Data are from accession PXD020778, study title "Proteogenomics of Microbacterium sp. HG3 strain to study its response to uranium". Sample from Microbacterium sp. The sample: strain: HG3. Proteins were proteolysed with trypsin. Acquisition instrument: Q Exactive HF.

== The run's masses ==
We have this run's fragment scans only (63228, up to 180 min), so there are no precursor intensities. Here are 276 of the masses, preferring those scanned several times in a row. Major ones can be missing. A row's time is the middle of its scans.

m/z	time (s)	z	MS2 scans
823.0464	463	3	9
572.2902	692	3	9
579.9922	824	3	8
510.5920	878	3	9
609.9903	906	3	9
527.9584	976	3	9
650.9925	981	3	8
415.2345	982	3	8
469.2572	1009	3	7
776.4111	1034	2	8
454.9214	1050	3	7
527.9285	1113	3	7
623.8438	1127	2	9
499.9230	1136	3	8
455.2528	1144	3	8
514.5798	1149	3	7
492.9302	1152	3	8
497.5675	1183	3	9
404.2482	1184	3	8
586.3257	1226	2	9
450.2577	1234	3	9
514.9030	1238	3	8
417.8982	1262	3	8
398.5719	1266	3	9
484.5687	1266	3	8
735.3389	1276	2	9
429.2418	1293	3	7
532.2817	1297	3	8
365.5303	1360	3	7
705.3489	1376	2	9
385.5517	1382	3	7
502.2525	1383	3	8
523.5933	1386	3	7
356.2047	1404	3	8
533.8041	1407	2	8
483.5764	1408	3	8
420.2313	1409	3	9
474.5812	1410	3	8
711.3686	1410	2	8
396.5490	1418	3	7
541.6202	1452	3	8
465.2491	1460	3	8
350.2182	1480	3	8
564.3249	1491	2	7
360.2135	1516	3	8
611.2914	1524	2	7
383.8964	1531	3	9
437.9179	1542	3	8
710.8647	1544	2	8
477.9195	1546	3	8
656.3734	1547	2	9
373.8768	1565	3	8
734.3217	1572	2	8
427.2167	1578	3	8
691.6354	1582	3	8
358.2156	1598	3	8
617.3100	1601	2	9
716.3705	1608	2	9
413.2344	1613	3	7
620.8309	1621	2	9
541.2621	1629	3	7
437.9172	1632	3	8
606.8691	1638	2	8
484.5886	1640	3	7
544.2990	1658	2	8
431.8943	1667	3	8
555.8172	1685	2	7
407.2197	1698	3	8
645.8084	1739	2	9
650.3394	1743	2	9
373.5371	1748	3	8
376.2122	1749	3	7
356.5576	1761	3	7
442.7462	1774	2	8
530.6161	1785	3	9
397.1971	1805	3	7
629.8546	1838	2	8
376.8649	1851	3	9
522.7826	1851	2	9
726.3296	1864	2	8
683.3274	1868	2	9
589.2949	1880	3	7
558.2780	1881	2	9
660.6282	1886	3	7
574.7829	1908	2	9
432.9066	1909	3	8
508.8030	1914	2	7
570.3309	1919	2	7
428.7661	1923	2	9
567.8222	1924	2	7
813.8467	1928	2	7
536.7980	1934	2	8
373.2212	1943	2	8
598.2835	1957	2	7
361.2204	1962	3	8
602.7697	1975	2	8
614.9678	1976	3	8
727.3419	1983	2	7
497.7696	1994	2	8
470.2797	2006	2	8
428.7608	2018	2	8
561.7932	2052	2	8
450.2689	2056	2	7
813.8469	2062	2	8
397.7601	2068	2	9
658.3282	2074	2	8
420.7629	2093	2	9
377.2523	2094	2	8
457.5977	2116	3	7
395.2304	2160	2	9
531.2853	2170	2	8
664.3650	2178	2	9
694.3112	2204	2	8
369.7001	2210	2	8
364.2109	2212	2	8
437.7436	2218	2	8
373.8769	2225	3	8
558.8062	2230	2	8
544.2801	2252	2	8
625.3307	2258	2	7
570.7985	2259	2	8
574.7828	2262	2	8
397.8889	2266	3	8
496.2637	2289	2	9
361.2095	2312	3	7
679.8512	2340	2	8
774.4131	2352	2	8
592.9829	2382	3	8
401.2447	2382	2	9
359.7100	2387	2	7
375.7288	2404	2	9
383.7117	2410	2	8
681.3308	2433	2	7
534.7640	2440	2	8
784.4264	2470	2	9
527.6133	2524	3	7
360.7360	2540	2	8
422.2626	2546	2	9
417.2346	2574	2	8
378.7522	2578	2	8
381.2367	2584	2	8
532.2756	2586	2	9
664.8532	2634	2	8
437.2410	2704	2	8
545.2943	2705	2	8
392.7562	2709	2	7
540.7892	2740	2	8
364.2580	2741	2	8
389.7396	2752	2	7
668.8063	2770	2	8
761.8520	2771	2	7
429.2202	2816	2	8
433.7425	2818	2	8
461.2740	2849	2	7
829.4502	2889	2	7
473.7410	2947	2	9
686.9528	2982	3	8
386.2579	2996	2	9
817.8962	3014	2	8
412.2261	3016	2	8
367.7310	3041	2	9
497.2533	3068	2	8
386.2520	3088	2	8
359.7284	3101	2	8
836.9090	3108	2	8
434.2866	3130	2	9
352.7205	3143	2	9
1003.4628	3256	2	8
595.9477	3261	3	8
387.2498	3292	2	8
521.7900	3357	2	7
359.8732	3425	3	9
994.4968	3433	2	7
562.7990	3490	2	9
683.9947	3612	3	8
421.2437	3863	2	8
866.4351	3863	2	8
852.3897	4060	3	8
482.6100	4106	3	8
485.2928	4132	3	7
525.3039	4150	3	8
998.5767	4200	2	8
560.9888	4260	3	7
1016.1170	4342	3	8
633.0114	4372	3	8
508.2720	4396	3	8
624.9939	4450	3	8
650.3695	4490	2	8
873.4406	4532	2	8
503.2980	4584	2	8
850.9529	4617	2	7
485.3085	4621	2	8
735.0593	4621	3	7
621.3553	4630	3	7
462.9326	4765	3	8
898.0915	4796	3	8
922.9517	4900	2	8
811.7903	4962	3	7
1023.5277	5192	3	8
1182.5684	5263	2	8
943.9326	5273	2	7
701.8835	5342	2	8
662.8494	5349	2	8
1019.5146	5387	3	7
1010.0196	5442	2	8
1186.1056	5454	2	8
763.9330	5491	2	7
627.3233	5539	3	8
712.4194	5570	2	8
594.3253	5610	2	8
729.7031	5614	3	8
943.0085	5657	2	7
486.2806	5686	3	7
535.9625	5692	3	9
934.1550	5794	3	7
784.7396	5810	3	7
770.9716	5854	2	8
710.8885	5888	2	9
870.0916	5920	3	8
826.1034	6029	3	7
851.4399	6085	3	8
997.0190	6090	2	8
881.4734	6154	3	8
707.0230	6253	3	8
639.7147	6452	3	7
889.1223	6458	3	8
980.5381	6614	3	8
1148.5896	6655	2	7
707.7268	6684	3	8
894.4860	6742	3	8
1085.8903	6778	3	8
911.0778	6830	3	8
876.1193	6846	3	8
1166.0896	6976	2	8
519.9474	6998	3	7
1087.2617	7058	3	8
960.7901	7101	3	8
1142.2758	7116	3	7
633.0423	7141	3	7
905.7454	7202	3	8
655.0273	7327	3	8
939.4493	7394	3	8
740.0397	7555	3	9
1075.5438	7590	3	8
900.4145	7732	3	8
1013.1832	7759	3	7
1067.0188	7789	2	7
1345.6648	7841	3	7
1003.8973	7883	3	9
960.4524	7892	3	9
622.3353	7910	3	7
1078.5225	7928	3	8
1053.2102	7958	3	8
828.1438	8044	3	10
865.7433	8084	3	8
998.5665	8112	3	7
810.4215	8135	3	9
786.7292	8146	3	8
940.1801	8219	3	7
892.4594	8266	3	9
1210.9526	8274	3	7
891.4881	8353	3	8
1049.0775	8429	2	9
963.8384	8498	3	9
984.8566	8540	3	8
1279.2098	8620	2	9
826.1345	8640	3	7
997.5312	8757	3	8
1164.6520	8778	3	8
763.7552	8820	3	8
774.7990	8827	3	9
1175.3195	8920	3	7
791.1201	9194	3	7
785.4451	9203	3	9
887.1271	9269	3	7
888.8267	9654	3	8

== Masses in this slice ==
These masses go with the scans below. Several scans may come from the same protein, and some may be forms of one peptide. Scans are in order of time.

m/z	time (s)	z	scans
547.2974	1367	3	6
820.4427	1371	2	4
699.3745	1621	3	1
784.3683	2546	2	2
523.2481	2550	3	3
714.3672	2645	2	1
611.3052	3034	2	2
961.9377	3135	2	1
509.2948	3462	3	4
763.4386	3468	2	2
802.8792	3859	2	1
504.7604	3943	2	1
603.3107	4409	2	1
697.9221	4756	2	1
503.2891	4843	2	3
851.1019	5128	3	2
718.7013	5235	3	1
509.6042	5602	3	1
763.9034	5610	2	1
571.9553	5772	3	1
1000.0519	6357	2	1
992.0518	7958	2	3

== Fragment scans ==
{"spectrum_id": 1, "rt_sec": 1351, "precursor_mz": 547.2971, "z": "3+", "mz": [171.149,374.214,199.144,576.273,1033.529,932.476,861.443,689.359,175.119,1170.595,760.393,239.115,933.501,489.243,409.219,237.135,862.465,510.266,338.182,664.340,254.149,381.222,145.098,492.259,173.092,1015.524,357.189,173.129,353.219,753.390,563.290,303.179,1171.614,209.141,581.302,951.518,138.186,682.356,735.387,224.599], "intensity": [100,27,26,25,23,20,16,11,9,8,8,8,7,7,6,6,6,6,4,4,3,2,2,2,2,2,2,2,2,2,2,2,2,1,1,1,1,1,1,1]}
Best match: VVATVHTATALSDAQR
Match probability: 99%
Alternatives: none
Marked peaks: internal AT-28 (145.10), a2 (171.15), internal AT (173.09), y1 (175.12), b2 (199.14), internal VH-28 (209.14), internal VH (237.14), internal HT (239.12), y2 (303.18), internal TVH (338.18), b4-18 (353.22), y3-17 (357.19), y3 (374.21), b8-18(2+) (381.22), internal ATVH (409.22), y4 (489.24), y5 (576.27), y6 (689.36), y7 (760.39), y8 (861.44), y9 (932.48), b10 (951.52), y10-18 (1015.52), y10 (1033.53), y11 (1170.60)

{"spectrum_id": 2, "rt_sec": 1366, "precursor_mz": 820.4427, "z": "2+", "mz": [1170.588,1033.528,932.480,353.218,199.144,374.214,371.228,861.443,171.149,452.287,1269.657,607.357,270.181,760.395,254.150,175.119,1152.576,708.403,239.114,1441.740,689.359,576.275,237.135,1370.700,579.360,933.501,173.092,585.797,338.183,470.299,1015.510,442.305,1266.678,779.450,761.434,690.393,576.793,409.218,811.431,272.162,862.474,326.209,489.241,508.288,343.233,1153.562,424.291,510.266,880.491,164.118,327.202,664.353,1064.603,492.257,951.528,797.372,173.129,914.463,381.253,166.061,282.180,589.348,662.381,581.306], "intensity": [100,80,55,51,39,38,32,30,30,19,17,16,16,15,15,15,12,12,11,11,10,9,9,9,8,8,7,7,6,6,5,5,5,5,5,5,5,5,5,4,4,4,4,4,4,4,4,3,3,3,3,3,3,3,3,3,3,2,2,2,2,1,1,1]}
Same neutral mass as scan 1, at another charge and at about the same time. The peaks in common include that scan's y4, y5, y6, y7, y8, y9, y10 and y11.
Best match: VVATVHTATALSDAQR
Match probability: 99%
Alternatives: none
Marked peaks: a2 (171.15), internal AT (173.09), y1 (175.12), b2 (199.14), internal VH (237.14), internal HT (239.11), internal VAT-18 (254.15), b3 (270.18), internal VAT (272.16), internal TVH (338.18), a4 (343.23), b4-18 (353.22), b4 (371.23), y3 (374.21), internal ATVH (409.22), a5 (442.31), b5-18 (452.29), b5 (470.30), y4 (489.24), y5 (576.28), y11-18(2+) (576.79), a6 (579.36), y11(2+) (585.80), b6-18 (589.35), b6 (607.36), y6 (689.36), b7-18 (690.39), b7 (708.40), y7 (760.40), b8-18 (761.43), b8 (779.45), p-18(2+) (811.43), y8 (861.44), b9-18 (862.47), b9 (880.49), y9-18 (914.46), y9 (932.48), b10 (951.53), y10-18 (1015.51), y10 (1033.53), b11 (1064.60), y11-18 (1152.58), y11-17 (1153.56), y11 (1170.59), b13 (1266.68), y12 (1269.66), y13 (1370.70), y14 (1441.74)

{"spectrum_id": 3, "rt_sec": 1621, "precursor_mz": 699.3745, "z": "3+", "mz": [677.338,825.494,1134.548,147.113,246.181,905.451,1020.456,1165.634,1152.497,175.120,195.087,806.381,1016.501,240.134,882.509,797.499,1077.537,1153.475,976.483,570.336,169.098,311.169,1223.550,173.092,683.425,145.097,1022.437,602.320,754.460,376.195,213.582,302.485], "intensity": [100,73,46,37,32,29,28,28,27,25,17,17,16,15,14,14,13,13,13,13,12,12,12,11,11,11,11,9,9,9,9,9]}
Best match: RVTGGVIAAHGTAVEPGFNSR
Match probability: 99%
Alternatives: none
Marked peaks: internal TA-28 (145.10), internal TA (173.09), y1 (175.12), internal HG (195.09), y3 (376.20), b6 (570.34), y6 (677.34), b7 (683.43), b8 (754.46), a9 (797.50), y7 (806.38), b9 (825.49), y8 (905.45), y9 (976.48), y10 (1077.54), y11 (1134.55)

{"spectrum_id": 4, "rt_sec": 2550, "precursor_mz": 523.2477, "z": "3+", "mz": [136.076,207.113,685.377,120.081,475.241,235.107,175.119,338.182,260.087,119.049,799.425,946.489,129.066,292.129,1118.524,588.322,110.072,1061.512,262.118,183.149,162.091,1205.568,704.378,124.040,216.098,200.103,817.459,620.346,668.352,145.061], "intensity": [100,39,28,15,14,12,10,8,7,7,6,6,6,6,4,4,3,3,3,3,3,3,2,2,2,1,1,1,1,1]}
Best match: YAGASGDFNPIHYR
Match probability: 99%
Alternatives: none
From: MaoC family dehydratase N-terminal domain-containing protein (NMQ05_14415, A0ACD4B3R5, Microbacterium maritypicum)
Marked peaks: H immonium (110.07), F immonium (120.08), internal AG (129.07), Y immonium (136.08), internal SG (145.06), y1 (175.12), internal AGA (200.10), a2 (207.11), internal GAS (216.10), b2 (235.11), internal SGD (260.09), internal FN (262.12), b3 (292.13), y2 (338.18), y3 (475.24), y4 (588.32), y5-17 (668.35), y5 (685.38), y6 (799.43), y7 (946.49), y8 (1061.51), y10 (1205.57)

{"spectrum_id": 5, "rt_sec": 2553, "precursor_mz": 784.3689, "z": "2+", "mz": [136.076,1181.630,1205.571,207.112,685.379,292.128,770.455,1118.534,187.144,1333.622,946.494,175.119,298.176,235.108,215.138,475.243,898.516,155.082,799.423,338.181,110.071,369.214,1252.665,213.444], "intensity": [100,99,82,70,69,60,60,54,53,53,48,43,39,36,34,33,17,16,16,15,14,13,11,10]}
The same neutral mass as scan 4, in a different charge state and at about the same time. Shared peaks include that scan's b3, y1, y2, y3, y5, y6, y7 and y10.
Best match: YAGASGDFNPIHYR
Match probability: 99%
Alternatives: none
From: MaoC family dehydratase N-terminal domain-containing protein (NMQ05_14415, A0ACD4B3R5, Microbacterium maritypicum)
Marked peaks: H immonium (110.07), Y immonium (136.08), y1 (175.12), a2 (207.11), b2 (235.11), b3 (292.13), y2 (338.18), y3 (475.24), y5 (685.38), y6 (799.42), y7 (946.49), y9 (1118.53), y10 (1205.57), y12 (1333.62)
Probable second peptide in the scan: TLTAPADQPATAVVGR (2+, m/z 784.43): b2 (215.14), y8 (770.46), y9 (898.52), y12 (1181.63), y13 (1252.67)

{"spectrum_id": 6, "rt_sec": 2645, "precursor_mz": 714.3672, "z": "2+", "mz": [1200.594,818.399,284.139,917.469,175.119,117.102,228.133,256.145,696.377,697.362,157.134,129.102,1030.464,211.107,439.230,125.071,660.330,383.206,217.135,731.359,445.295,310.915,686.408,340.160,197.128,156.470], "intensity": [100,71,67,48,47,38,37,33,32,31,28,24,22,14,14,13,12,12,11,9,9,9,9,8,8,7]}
Best match: VQPWVSAATSPER
Match probability: 99%
Alternatives: none
From: Glycosyltransferase family 2 protein (F6W70_05345, A0AAD3ZZR9, Microbacterium maritypicum)
Marked peaks: y1 (175.12), b2-17 (211.11), b2 (228.13), internal PW-28 (256.15), internal PW (284.14), y3-18 (383.21), y6 (660.33), b6 (697.36), y7 (731.36), y8 (818.40), y9 (917.47), y11 (1200.59)

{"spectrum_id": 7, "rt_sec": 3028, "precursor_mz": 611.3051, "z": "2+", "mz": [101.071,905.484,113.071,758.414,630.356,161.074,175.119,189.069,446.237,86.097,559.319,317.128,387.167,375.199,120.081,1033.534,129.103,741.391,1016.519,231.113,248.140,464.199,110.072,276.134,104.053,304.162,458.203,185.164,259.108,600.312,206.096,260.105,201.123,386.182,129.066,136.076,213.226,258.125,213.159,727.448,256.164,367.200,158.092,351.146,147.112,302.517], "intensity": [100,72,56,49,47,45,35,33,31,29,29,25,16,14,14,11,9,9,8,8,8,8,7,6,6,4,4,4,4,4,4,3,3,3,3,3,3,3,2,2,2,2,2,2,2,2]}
Best match: GMQFQALAAER
Match probability: 99%
Alternatives: none
From: Gfo/Idh/MocA family oxidoreductase (NMQ05_12830, A0ACD4B366, Microbacterium maritypicum)
Marked peaks: L/I immonium (86.10), Q immonium (101.07), M immonium (104.05), F immonium (120.08), y1-17 (158.09), a2 (161.07), y1 (175.12), b2 (189.07), internal QF-28 (248.14), internal ALA (256.16), internal MQ (260.11), internal QF (276.13), y2 (304.16), b3 (317.13), y3 (375.20), y4 (446.24), b4 (464.20), y5 (559.32), y6 (630.36), y7-17 (741.39), y7 (758.41), y8 (905.48), y9-17 (1016.52), y9 (1033.53)

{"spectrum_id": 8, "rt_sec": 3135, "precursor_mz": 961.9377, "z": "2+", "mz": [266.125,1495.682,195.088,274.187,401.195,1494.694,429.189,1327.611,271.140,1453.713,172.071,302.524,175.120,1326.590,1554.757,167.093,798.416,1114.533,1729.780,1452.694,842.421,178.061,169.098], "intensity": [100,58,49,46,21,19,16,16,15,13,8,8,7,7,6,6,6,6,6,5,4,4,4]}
Best match: GHAYPAPDGSGDVYFDVR
Match probability: 90%
Alternatives: none
From: Cysteine--tRNA ligase (cysS, A0AAJ5SI52, Microbacterium maritypicum)
Marked peaks: a2 (167.09), internal PA (169.10), y1 (175.12), b2 (195.09), b3 (266.13), y2 (274.19), a4 (401.20), b4 (429.19), y6 (798.42), y10 (1114.53), y12 (1326.59), y14 (1494.69)

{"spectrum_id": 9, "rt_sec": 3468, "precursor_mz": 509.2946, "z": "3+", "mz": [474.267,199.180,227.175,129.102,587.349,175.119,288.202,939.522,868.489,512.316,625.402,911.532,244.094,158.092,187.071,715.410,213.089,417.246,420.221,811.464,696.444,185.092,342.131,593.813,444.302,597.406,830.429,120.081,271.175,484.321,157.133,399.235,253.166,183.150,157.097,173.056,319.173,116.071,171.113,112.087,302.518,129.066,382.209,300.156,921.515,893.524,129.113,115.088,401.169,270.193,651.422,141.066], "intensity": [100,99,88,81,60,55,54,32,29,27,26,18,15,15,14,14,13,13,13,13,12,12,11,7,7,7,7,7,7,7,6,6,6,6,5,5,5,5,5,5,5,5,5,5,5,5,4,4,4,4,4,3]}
Best match: IRELIADGALGEIR
Match probability: 99%
Alternatives: none
From: Gfo/Idh/MocA family oxidoreductase (NMQ05_12830, A0ACD4B366, Microbacterium maritypicum)
Marked peaks: R-17 immonium (112.09), internal GA (129.07), R immonium (129.11), y1-17 (158.09), internal LG (171.11), internal DG (173.06), y1 (175.12), internal AD (187.07), internal LI-28 (199.18), internal LI (227.18), internal ADG (244.09), b2-17 (253.17), b2 (270.19), y2-17 (271.18), y2 (288.20), internal IAD (300.16), b3-17 (382.21), b3 (399.24), y3 (417.25), y4 (474.27), a4 (484.32), b4 (512.32), y5 (587.35), a5 (597.41), b5 (625.40), b6 (696.44), y7 (715.41), b7 (811.46), y8 (830.43), b8 (868.49), a9 (911.53), b9-18 (921.52), b9 (939.52)

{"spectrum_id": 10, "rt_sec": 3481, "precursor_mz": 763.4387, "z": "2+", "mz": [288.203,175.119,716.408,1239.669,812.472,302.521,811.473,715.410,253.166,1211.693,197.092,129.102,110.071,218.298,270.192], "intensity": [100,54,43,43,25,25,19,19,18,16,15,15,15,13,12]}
Same neutral mass as scan 9, at another charge and at about the same time. The peaks in common include that scan's b2, b7, y1, y2 and y7.
Best match: IRELIADGALGEIR
Match probability: 90%
Alternatives: none
From: Gfo/Idh/MocA family oxidoreductase (NMQ05_12830, A0ACD4B366, Microbacterium maritypicum)
Marked peaks: y1 (175.12), b2-17 (253.17), b2 (270.19), y2 (288.20), y7 (715.41), b7 (811.47), y12-17 (1239.67)

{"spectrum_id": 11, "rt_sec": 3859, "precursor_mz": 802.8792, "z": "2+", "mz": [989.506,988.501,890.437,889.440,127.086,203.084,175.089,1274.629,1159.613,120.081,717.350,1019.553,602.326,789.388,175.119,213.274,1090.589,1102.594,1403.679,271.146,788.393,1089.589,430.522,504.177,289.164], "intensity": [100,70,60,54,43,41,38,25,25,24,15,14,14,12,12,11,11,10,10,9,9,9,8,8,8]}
Best match: AMEDGIVTADEALGGR
Match probability: 90%
Alternatives: none
Marked peaks: a2 (175.09), y1 (175.12), b2 (203.08), y3 (289.16), b5 (504.18), y6 (602.33), y7 (717.35), y8 (788.39), y9 (889.44), y9+i (890.44), y10 (988.50)

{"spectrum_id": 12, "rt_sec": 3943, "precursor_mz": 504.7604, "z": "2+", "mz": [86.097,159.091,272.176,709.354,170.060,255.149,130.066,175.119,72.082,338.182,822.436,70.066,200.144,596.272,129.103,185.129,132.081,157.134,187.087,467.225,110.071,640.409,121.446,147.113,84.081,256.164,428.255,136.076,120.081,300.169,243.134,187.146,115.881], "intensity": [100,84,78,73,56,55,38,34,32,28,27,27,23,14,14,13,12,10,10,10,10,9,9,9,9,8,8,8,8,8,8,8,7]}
Best match: WLLEEYR
Match probability: 99%
Alternatives: none
From: ATP-dependent RNA helicase HrpA (hrpA, A0ACD4B3C7, Microbacterium maritypicum)
Marked peaks: L/I immonium (86.10), Y immonium (136.08), W immonium (159.09), y1 (175.12), internal LE (243.13), a2 (272.18), b2 (300.17), y2 (338.18), y3 (467.23), y4 (596.27), y5 (709.35), y6 (822.44)

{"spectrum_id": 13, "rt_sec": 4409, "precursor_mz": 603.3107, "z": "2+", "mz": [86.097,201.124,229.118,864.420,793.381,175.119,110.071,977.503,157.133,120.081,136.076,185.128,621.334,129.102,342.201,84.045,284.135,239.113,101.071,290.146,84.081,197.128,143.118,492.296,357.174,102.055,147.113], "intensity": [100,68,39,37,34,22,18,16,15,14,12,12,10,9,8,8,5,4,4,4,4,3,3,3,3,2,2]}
Best match: DILAGDEAVFR
Match probability: 99%
Alternatives: none
From: ATP-dependent RNA helicase HrpA (hrpA, A0ACD4B3C7, Microbacterium maritypicum)
Marked peaks: E-18 immonium (84.05), L/I immonium (86.10), E immonium (102.06), F immonium (120.08), internal LA-28 (157.13), y1 (175.12), internal LA (185.13), a2 (201.12), b2 (229.12), b3 (342.20), internal LAGD (357.17), y4 (492.30), y5 (621.33), y7 (793.38), y8 (864.42), y9 (977.50)

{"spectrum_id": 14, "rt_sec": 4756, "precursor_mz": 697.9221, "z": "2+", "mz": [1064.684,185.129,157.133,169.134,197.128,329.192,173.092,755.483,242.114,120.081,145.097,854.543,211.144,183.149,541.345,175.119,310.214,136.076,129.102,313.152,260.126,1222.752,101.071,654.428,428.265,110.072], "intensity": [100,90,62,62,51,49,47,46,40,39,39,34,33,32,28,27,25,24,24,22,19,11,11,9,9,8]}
Best match: TASAPIVTLIVPGR
Match probability: 99%
Alternatives: none
From: Glycosyltransferase family 2 protein (F6W70_05345, A0AAD3ZZR9, Microbacterium maritypicum)
Marked peaks: a2 (145.10), internal VP-28 (169.13), b2 (173.09), y1 (175.12), internal PI-28 (183.15), internal VP (197.13), internal PI (211.14), b3-18 (242.11), b3 (260.13), internal PIV (310.21), b4-18 (313.15), y3 (329.19), y4 (428.27), y5 (541.35), y6 (654.43), y7 (755.48), y8 (854.54), y10 (1064.68), y12 (1222.75)

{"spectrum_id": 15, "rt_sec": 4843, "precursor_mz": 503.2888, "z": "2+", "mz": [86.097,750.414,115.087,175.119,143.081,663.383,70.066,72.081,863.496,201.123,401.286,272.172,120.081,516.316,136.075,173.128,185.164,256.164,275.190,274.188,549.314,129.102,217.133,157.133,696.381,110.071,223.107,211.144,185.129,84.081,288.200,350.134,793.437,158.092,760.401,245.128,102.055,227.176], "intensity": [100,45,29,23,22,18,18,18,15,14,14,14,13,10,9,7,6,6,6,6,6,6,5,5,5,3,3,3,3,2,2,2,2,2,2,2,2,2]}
Best match: AALSFDLLR
Match probability: 99%
Alternatives: none
From: Cysteine--tRNA ligase (cysS, A0AAJ5SI52, Microbacterium maritypicum)
Marked peaks: L/I immonium (86.10), a2 (115.09), F immonium (120.08), b2 (143.08), internal AL-28 (157.13), y1-17 (158.09), internal LS-28 (173.13), y1 (175.12), internal AL (185.13), internal LS (201.12), internal LL (227.18), b3 (256.16), y2 (288.20), internal SFD (350.13), y3 (401.29), y4 (516.32), y5 (663.38), y6 (750.41), y7 (863.50)

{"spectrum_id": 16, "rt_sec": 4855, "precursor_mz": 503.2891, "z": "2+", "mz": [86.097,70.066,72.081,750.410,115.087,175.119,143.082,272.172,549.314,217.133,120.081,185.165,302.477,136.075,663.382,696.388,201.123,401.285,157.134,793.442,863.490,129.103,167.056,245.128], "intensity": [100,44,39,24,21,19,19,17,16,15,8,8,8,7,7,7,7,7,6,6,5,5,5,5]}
The same precursor as scan 15 and at about the same time. Shared peaks include that scan's b2, y1, y3, y5, y6 and y7.
Best match: AALSFDLLR
Match probability: 99%
Alternatives: none
From: Cysteine--tRNA ligase (cysS, A0AAJ5SI52, Microbacterium maritypicum)
Marked peaks: L/I immonium (86.10), a2 (115.09), F immonium (120.08), b2 (143.08), y1 (175.12), internal LS (201.12), y3 (401.29), y5 (663.38), y6 (750.41), y7 (863.49)

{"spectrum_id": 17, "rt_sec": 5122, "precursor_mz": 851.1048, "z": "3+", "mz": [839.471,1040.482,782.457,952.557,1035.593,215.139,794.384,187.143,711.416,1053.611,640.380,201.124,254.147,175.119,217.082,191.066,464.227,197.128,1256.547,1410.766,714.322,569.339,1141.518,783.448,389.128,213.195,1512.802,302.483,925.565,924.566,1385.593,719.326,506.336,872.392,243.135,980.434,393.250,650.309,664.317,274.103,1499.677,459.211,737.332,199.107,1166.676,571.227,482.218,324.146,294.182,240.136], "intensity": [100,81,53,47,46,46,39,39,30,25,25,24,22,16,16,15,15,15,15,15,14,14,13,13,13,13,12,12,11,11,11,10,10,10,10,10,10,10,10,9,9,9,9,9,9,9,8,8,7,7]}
Best match: IRDAIAAAGITLEDTPAGTHWSIDG
Match probability: 90%
Alternatives: none
From: Cysteine--tRNA ligase (cysS, A0AAJ5SI52, Microbacterium maritypicum)
Marked peaks: internal IT-28 (187.14), y2 (191.07), internal IT-18 (197.13), internal TP (199.11), internal SI (201.12), internal IT (215.14), internal DT (217.08), internal LE (243.14), internal HW (324.15), internal TLED (459.21), internal PAGTH (464.23), internal GTHW (482.22), b5 (569.34), b6 (640.38), internal PAGTHW (650.31), b7 (711.42), y6 (714.32), b8 (782.46), b9 (839.47), y8 (872.39), a10 (924.57), a10+i (925.57), b10 (952.56), b11-18 (1035.59), y10 (1040.48), b11 (1053.61), y11 (1141.52), b12 (1166.68), y12 (1256.55), y13 (1385.59), b14 (1410.77)

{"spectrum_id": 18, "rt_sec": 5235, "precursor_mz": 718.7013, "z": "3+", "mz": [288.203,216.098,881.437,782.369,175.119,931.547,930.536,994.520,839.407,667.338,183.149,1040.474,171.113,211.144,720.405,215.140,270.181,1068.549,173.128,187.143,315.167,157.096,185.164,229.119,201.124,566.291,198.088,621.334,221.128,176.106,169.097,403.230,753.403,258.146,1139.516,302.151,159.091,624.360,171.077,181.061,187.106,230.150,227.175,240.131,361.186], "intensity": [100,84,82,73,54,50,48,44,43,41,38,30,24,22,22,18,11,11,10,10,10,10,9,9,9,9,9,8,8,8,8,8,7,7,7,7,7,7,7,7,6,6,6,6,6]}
Best match: SQVESLGSGTTLLVDTYDIR
Match probability: 99%
Alternatives: none
Marked peaks: internal LG (171.11), internal SL-28 (173.13), y1 (175.12), internal TL-28 (187.14), b2-18 (198.09), internal SL (201.12), internal TL (215.14), b2 (216.10), internal LL (227.18), internal VE (229.12), internal SLG (258.15), y2 (288.20), b3 (315.17), y3 (403.23), y4 (566.29), y5 (667.34), y6 (782.37), y7 (881.44), y8 (994.52)

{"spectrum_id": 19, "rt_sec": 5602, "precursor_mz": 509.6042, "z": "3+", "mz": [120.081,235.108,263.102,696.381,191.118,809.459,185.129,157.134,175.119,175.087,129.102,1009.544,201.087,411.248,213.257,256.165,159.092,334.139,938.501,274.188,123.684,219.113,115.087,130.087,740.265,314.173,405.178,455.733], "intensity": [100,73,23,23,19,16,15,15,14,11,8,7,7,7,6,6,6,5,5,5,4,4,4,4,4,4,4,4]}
Best match: DFAALAELGLDHVR
Match probability: 99%
Alternatives: none
Marked peaks: F immonium (120.08), internal AL-28 (157.13), y1 (175.12), internal AL (185.13), internal FA-28 (191.12), internal AE (201.09), internal FA (219.11), a2 (235.11), internal AAL (256.17), b2 (263.10), y2 (274.19), internal LAE (314.17), b3 (334.14), b4 (405.18), y3 (411.25), y6 (696.38), y7 (809.46), y8 (938.50), y9 (1009.54)

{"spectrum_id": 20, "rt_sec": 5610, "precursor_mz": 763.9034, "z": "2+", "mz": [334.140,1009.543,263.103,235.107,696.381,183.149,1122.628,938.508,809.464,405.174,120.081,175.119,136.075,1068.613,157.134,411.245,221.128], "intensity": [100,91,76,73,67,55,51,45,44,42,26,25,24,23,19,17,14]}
The same neutral mass as scan 19, at another charge and at about the same time. The peaks in common include scan 19's b3, b4, y1, y3, y6, y7, y8 and y9.
Best match: DFAALAELGLDHVR
Match probability: 99%
Alternatives: none
Marked peaks: F immonium (120.08), y1 (175.12), a2 (235.11), b2 (263.10), b3 (334.14), b4 (405.17), y3 (411.25), y6 (696.38), y7 (809.46), y8 (938.51), y9 (1009.54), y10 (1122.63)

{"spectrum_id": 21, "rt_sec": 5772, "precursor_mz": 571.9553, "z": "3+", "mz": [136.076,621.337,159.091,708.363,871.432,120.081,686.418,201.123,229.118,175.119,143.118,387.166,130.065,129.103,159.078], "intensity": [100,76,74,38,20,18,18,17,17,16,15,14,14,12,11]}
Best match: IDIDTVWYSPTTFR
Match probability: 90%
Alternatives: none
From: Gfo/Idh/MocA family oxidoreductase (NMQ05_12830, A0ACD4B366, Microbacterium maritypicum)
Marked peaks: F immonium (120.08), Y immonium (136.08), W immonium (159.09), y1 (175.12), a2 (201.12), b2 (229.12), y5 (621.34), y6 (708.36), y7 (871.43)

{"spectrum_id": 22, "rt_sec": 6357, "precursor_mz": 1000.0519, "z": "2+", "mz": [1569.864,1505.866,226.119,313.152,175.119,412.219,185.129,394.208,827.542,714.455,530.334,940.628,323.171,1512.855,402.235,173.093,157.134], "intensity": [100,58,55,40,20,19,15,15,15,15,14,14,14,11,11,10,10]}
Best match: ATASVPQM(ox)QELIALLIER
Match probability: 90%
Alternatives: none
From: Cysteine--tRNA ligase (cysS, A0AAJ5SI52, Microbacterium maritypicum)
Marked peaks: internal IA-28 (157.13), b2 (173.09), y1 (175.12), internal IA (185.13), b3-18 (226.12), b4-18 (313.15), b5-18 (412.22), y4 (530.33), y6 (714.46), y7 (827.54), y8 (940.63), y13 (1569.86)

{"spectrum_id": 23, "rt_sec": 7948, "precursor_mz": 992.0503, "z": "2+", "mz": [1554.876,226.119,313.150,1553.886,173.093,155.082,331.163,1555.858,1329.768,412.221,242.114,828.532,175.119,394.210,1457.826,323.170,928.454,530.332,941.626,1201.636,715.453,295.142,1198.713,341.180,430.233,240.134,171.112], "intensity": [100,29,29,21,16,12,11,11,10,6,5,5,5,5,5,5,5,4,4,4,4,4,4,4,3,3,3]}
Compared with scan 22, this peptide measures about 16.00 Da lighter. Recurring here: scan 22's b2, y1 and y4. Moved by the same mass: that scan's y13 to 1553.89.
Best match: ATASVPQMQELIALLIER
Match probability: 90%
Alternatives: none
From: Cysteine--tRNA ligase (cysS, A0AAJ5SI52, Microbacterium maritypicum)
Marked peaks: b2-18 (155.08), b2 (173.09), y1 (175.12), b3-18 (226.12), b4-18 (313.15), b4 (331.16), b5-18 (412.22), b5 (430.23), y4 (530.33), y13 (1553.89)

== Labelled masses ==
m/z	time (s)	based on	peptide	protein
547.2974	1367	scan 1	VVATVHTATALSDAQR	-
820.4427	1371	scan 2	VVATVHTATALSDAQR	-
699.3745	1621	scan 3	RVTGGVIAAHGTAVEPGFNSR	-
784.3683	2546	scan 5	YAGASGDFNPIHYR	MaoC family dehydratase N-terminal domain-containing protein (A0ACD4B3R5)
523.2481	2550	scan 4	YAGASGDFNPIHYR	MaoC family dehydratase N-terminal domain-containing protein (A0ACD4B3R5)
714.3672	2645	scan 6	VQPWVSAATSPER	Glycosyltransferase family 2 protein (A0AAD3ZZR9)
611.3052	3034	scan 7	GMQFQALAAER	Gfo/Idh/MocA family oxidoreductase (A0ACD4B366)
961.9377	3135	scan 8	GHAYPAPDGSGDVYFDVR	cysS
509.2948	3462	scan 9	IRELIADGALGEIR	Gfo/Idh/MocA family oxidoreductase (A0ACD4B366)
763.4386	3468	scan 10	IRELIADGALGEIR	Gfo/Idh/MocA family oxidoreductase (A0ACD4B366)
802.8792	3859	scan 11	AMEDGIVTADEALGGR	-
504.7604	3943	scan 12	WLLEEYR	hrpA
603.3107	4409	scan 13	DILAGDEAVFR	hrpA
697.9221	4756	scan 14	TASAPIVTLIVPGR	Glycosyltransferase family 2 protein (A0AAD3ZZR9)
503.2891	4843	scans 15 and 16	AALSFDLLR	cysS
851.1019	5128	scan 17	IRDAIAAAGITLEDTPAGTHWSIDG	cysS
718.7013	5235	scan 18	SQVESLGSGTTLLVDTYDIR	-
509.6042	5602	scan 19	DFAALAELGLDHVR	-
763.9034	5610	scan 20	DFAALAELGLDHVR	-
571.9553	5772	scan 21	IDIDTVWYSPTTFR	Gfo/Idh/MocA family oxidoreductase (A0ACD4B366)
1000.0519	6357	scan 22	ATASVPQM(ox)QELIALLIER	cysS
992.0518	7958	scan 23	ATASVPQMQELIALLIER	cysS

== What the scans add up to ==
- Scans 6 and 14: 2 peptides of Glycosyltransferase family 2 protein (F6W70_05345, A0AAD3ZZR9, Microbacterium maritypicum). These scans cover residues 2-15 and 138-150 of its 315 residues.
- Scans 7, 9, 10 and 21: 3 peptides of Gfo/Idh/MocA family oxidoreductase (NMQ05_12830, A0ACD4B366, Microbacterium maritypicum). These scans cover residues 133-146, 245-258 and 278-288 of its 328 residues.
- Scans 8, 15, 16, 17, 22 and 23: 4 peptides of Cysteine--tRNA ligase (cysS, A0AAJ5SI52, Microbacterium maritypicum). These scans cover residues 44-52, 114-149 and 442-466 of its 466 residues.
- Scans 12 and 13: 2 peptides of ATP-dependent RNA helicase HrpA (hrpA, A0ACD4B3C7, Microbacterium maritypicum). These scans cover residues 771-781 and 1284-1290 of its 1316 residues.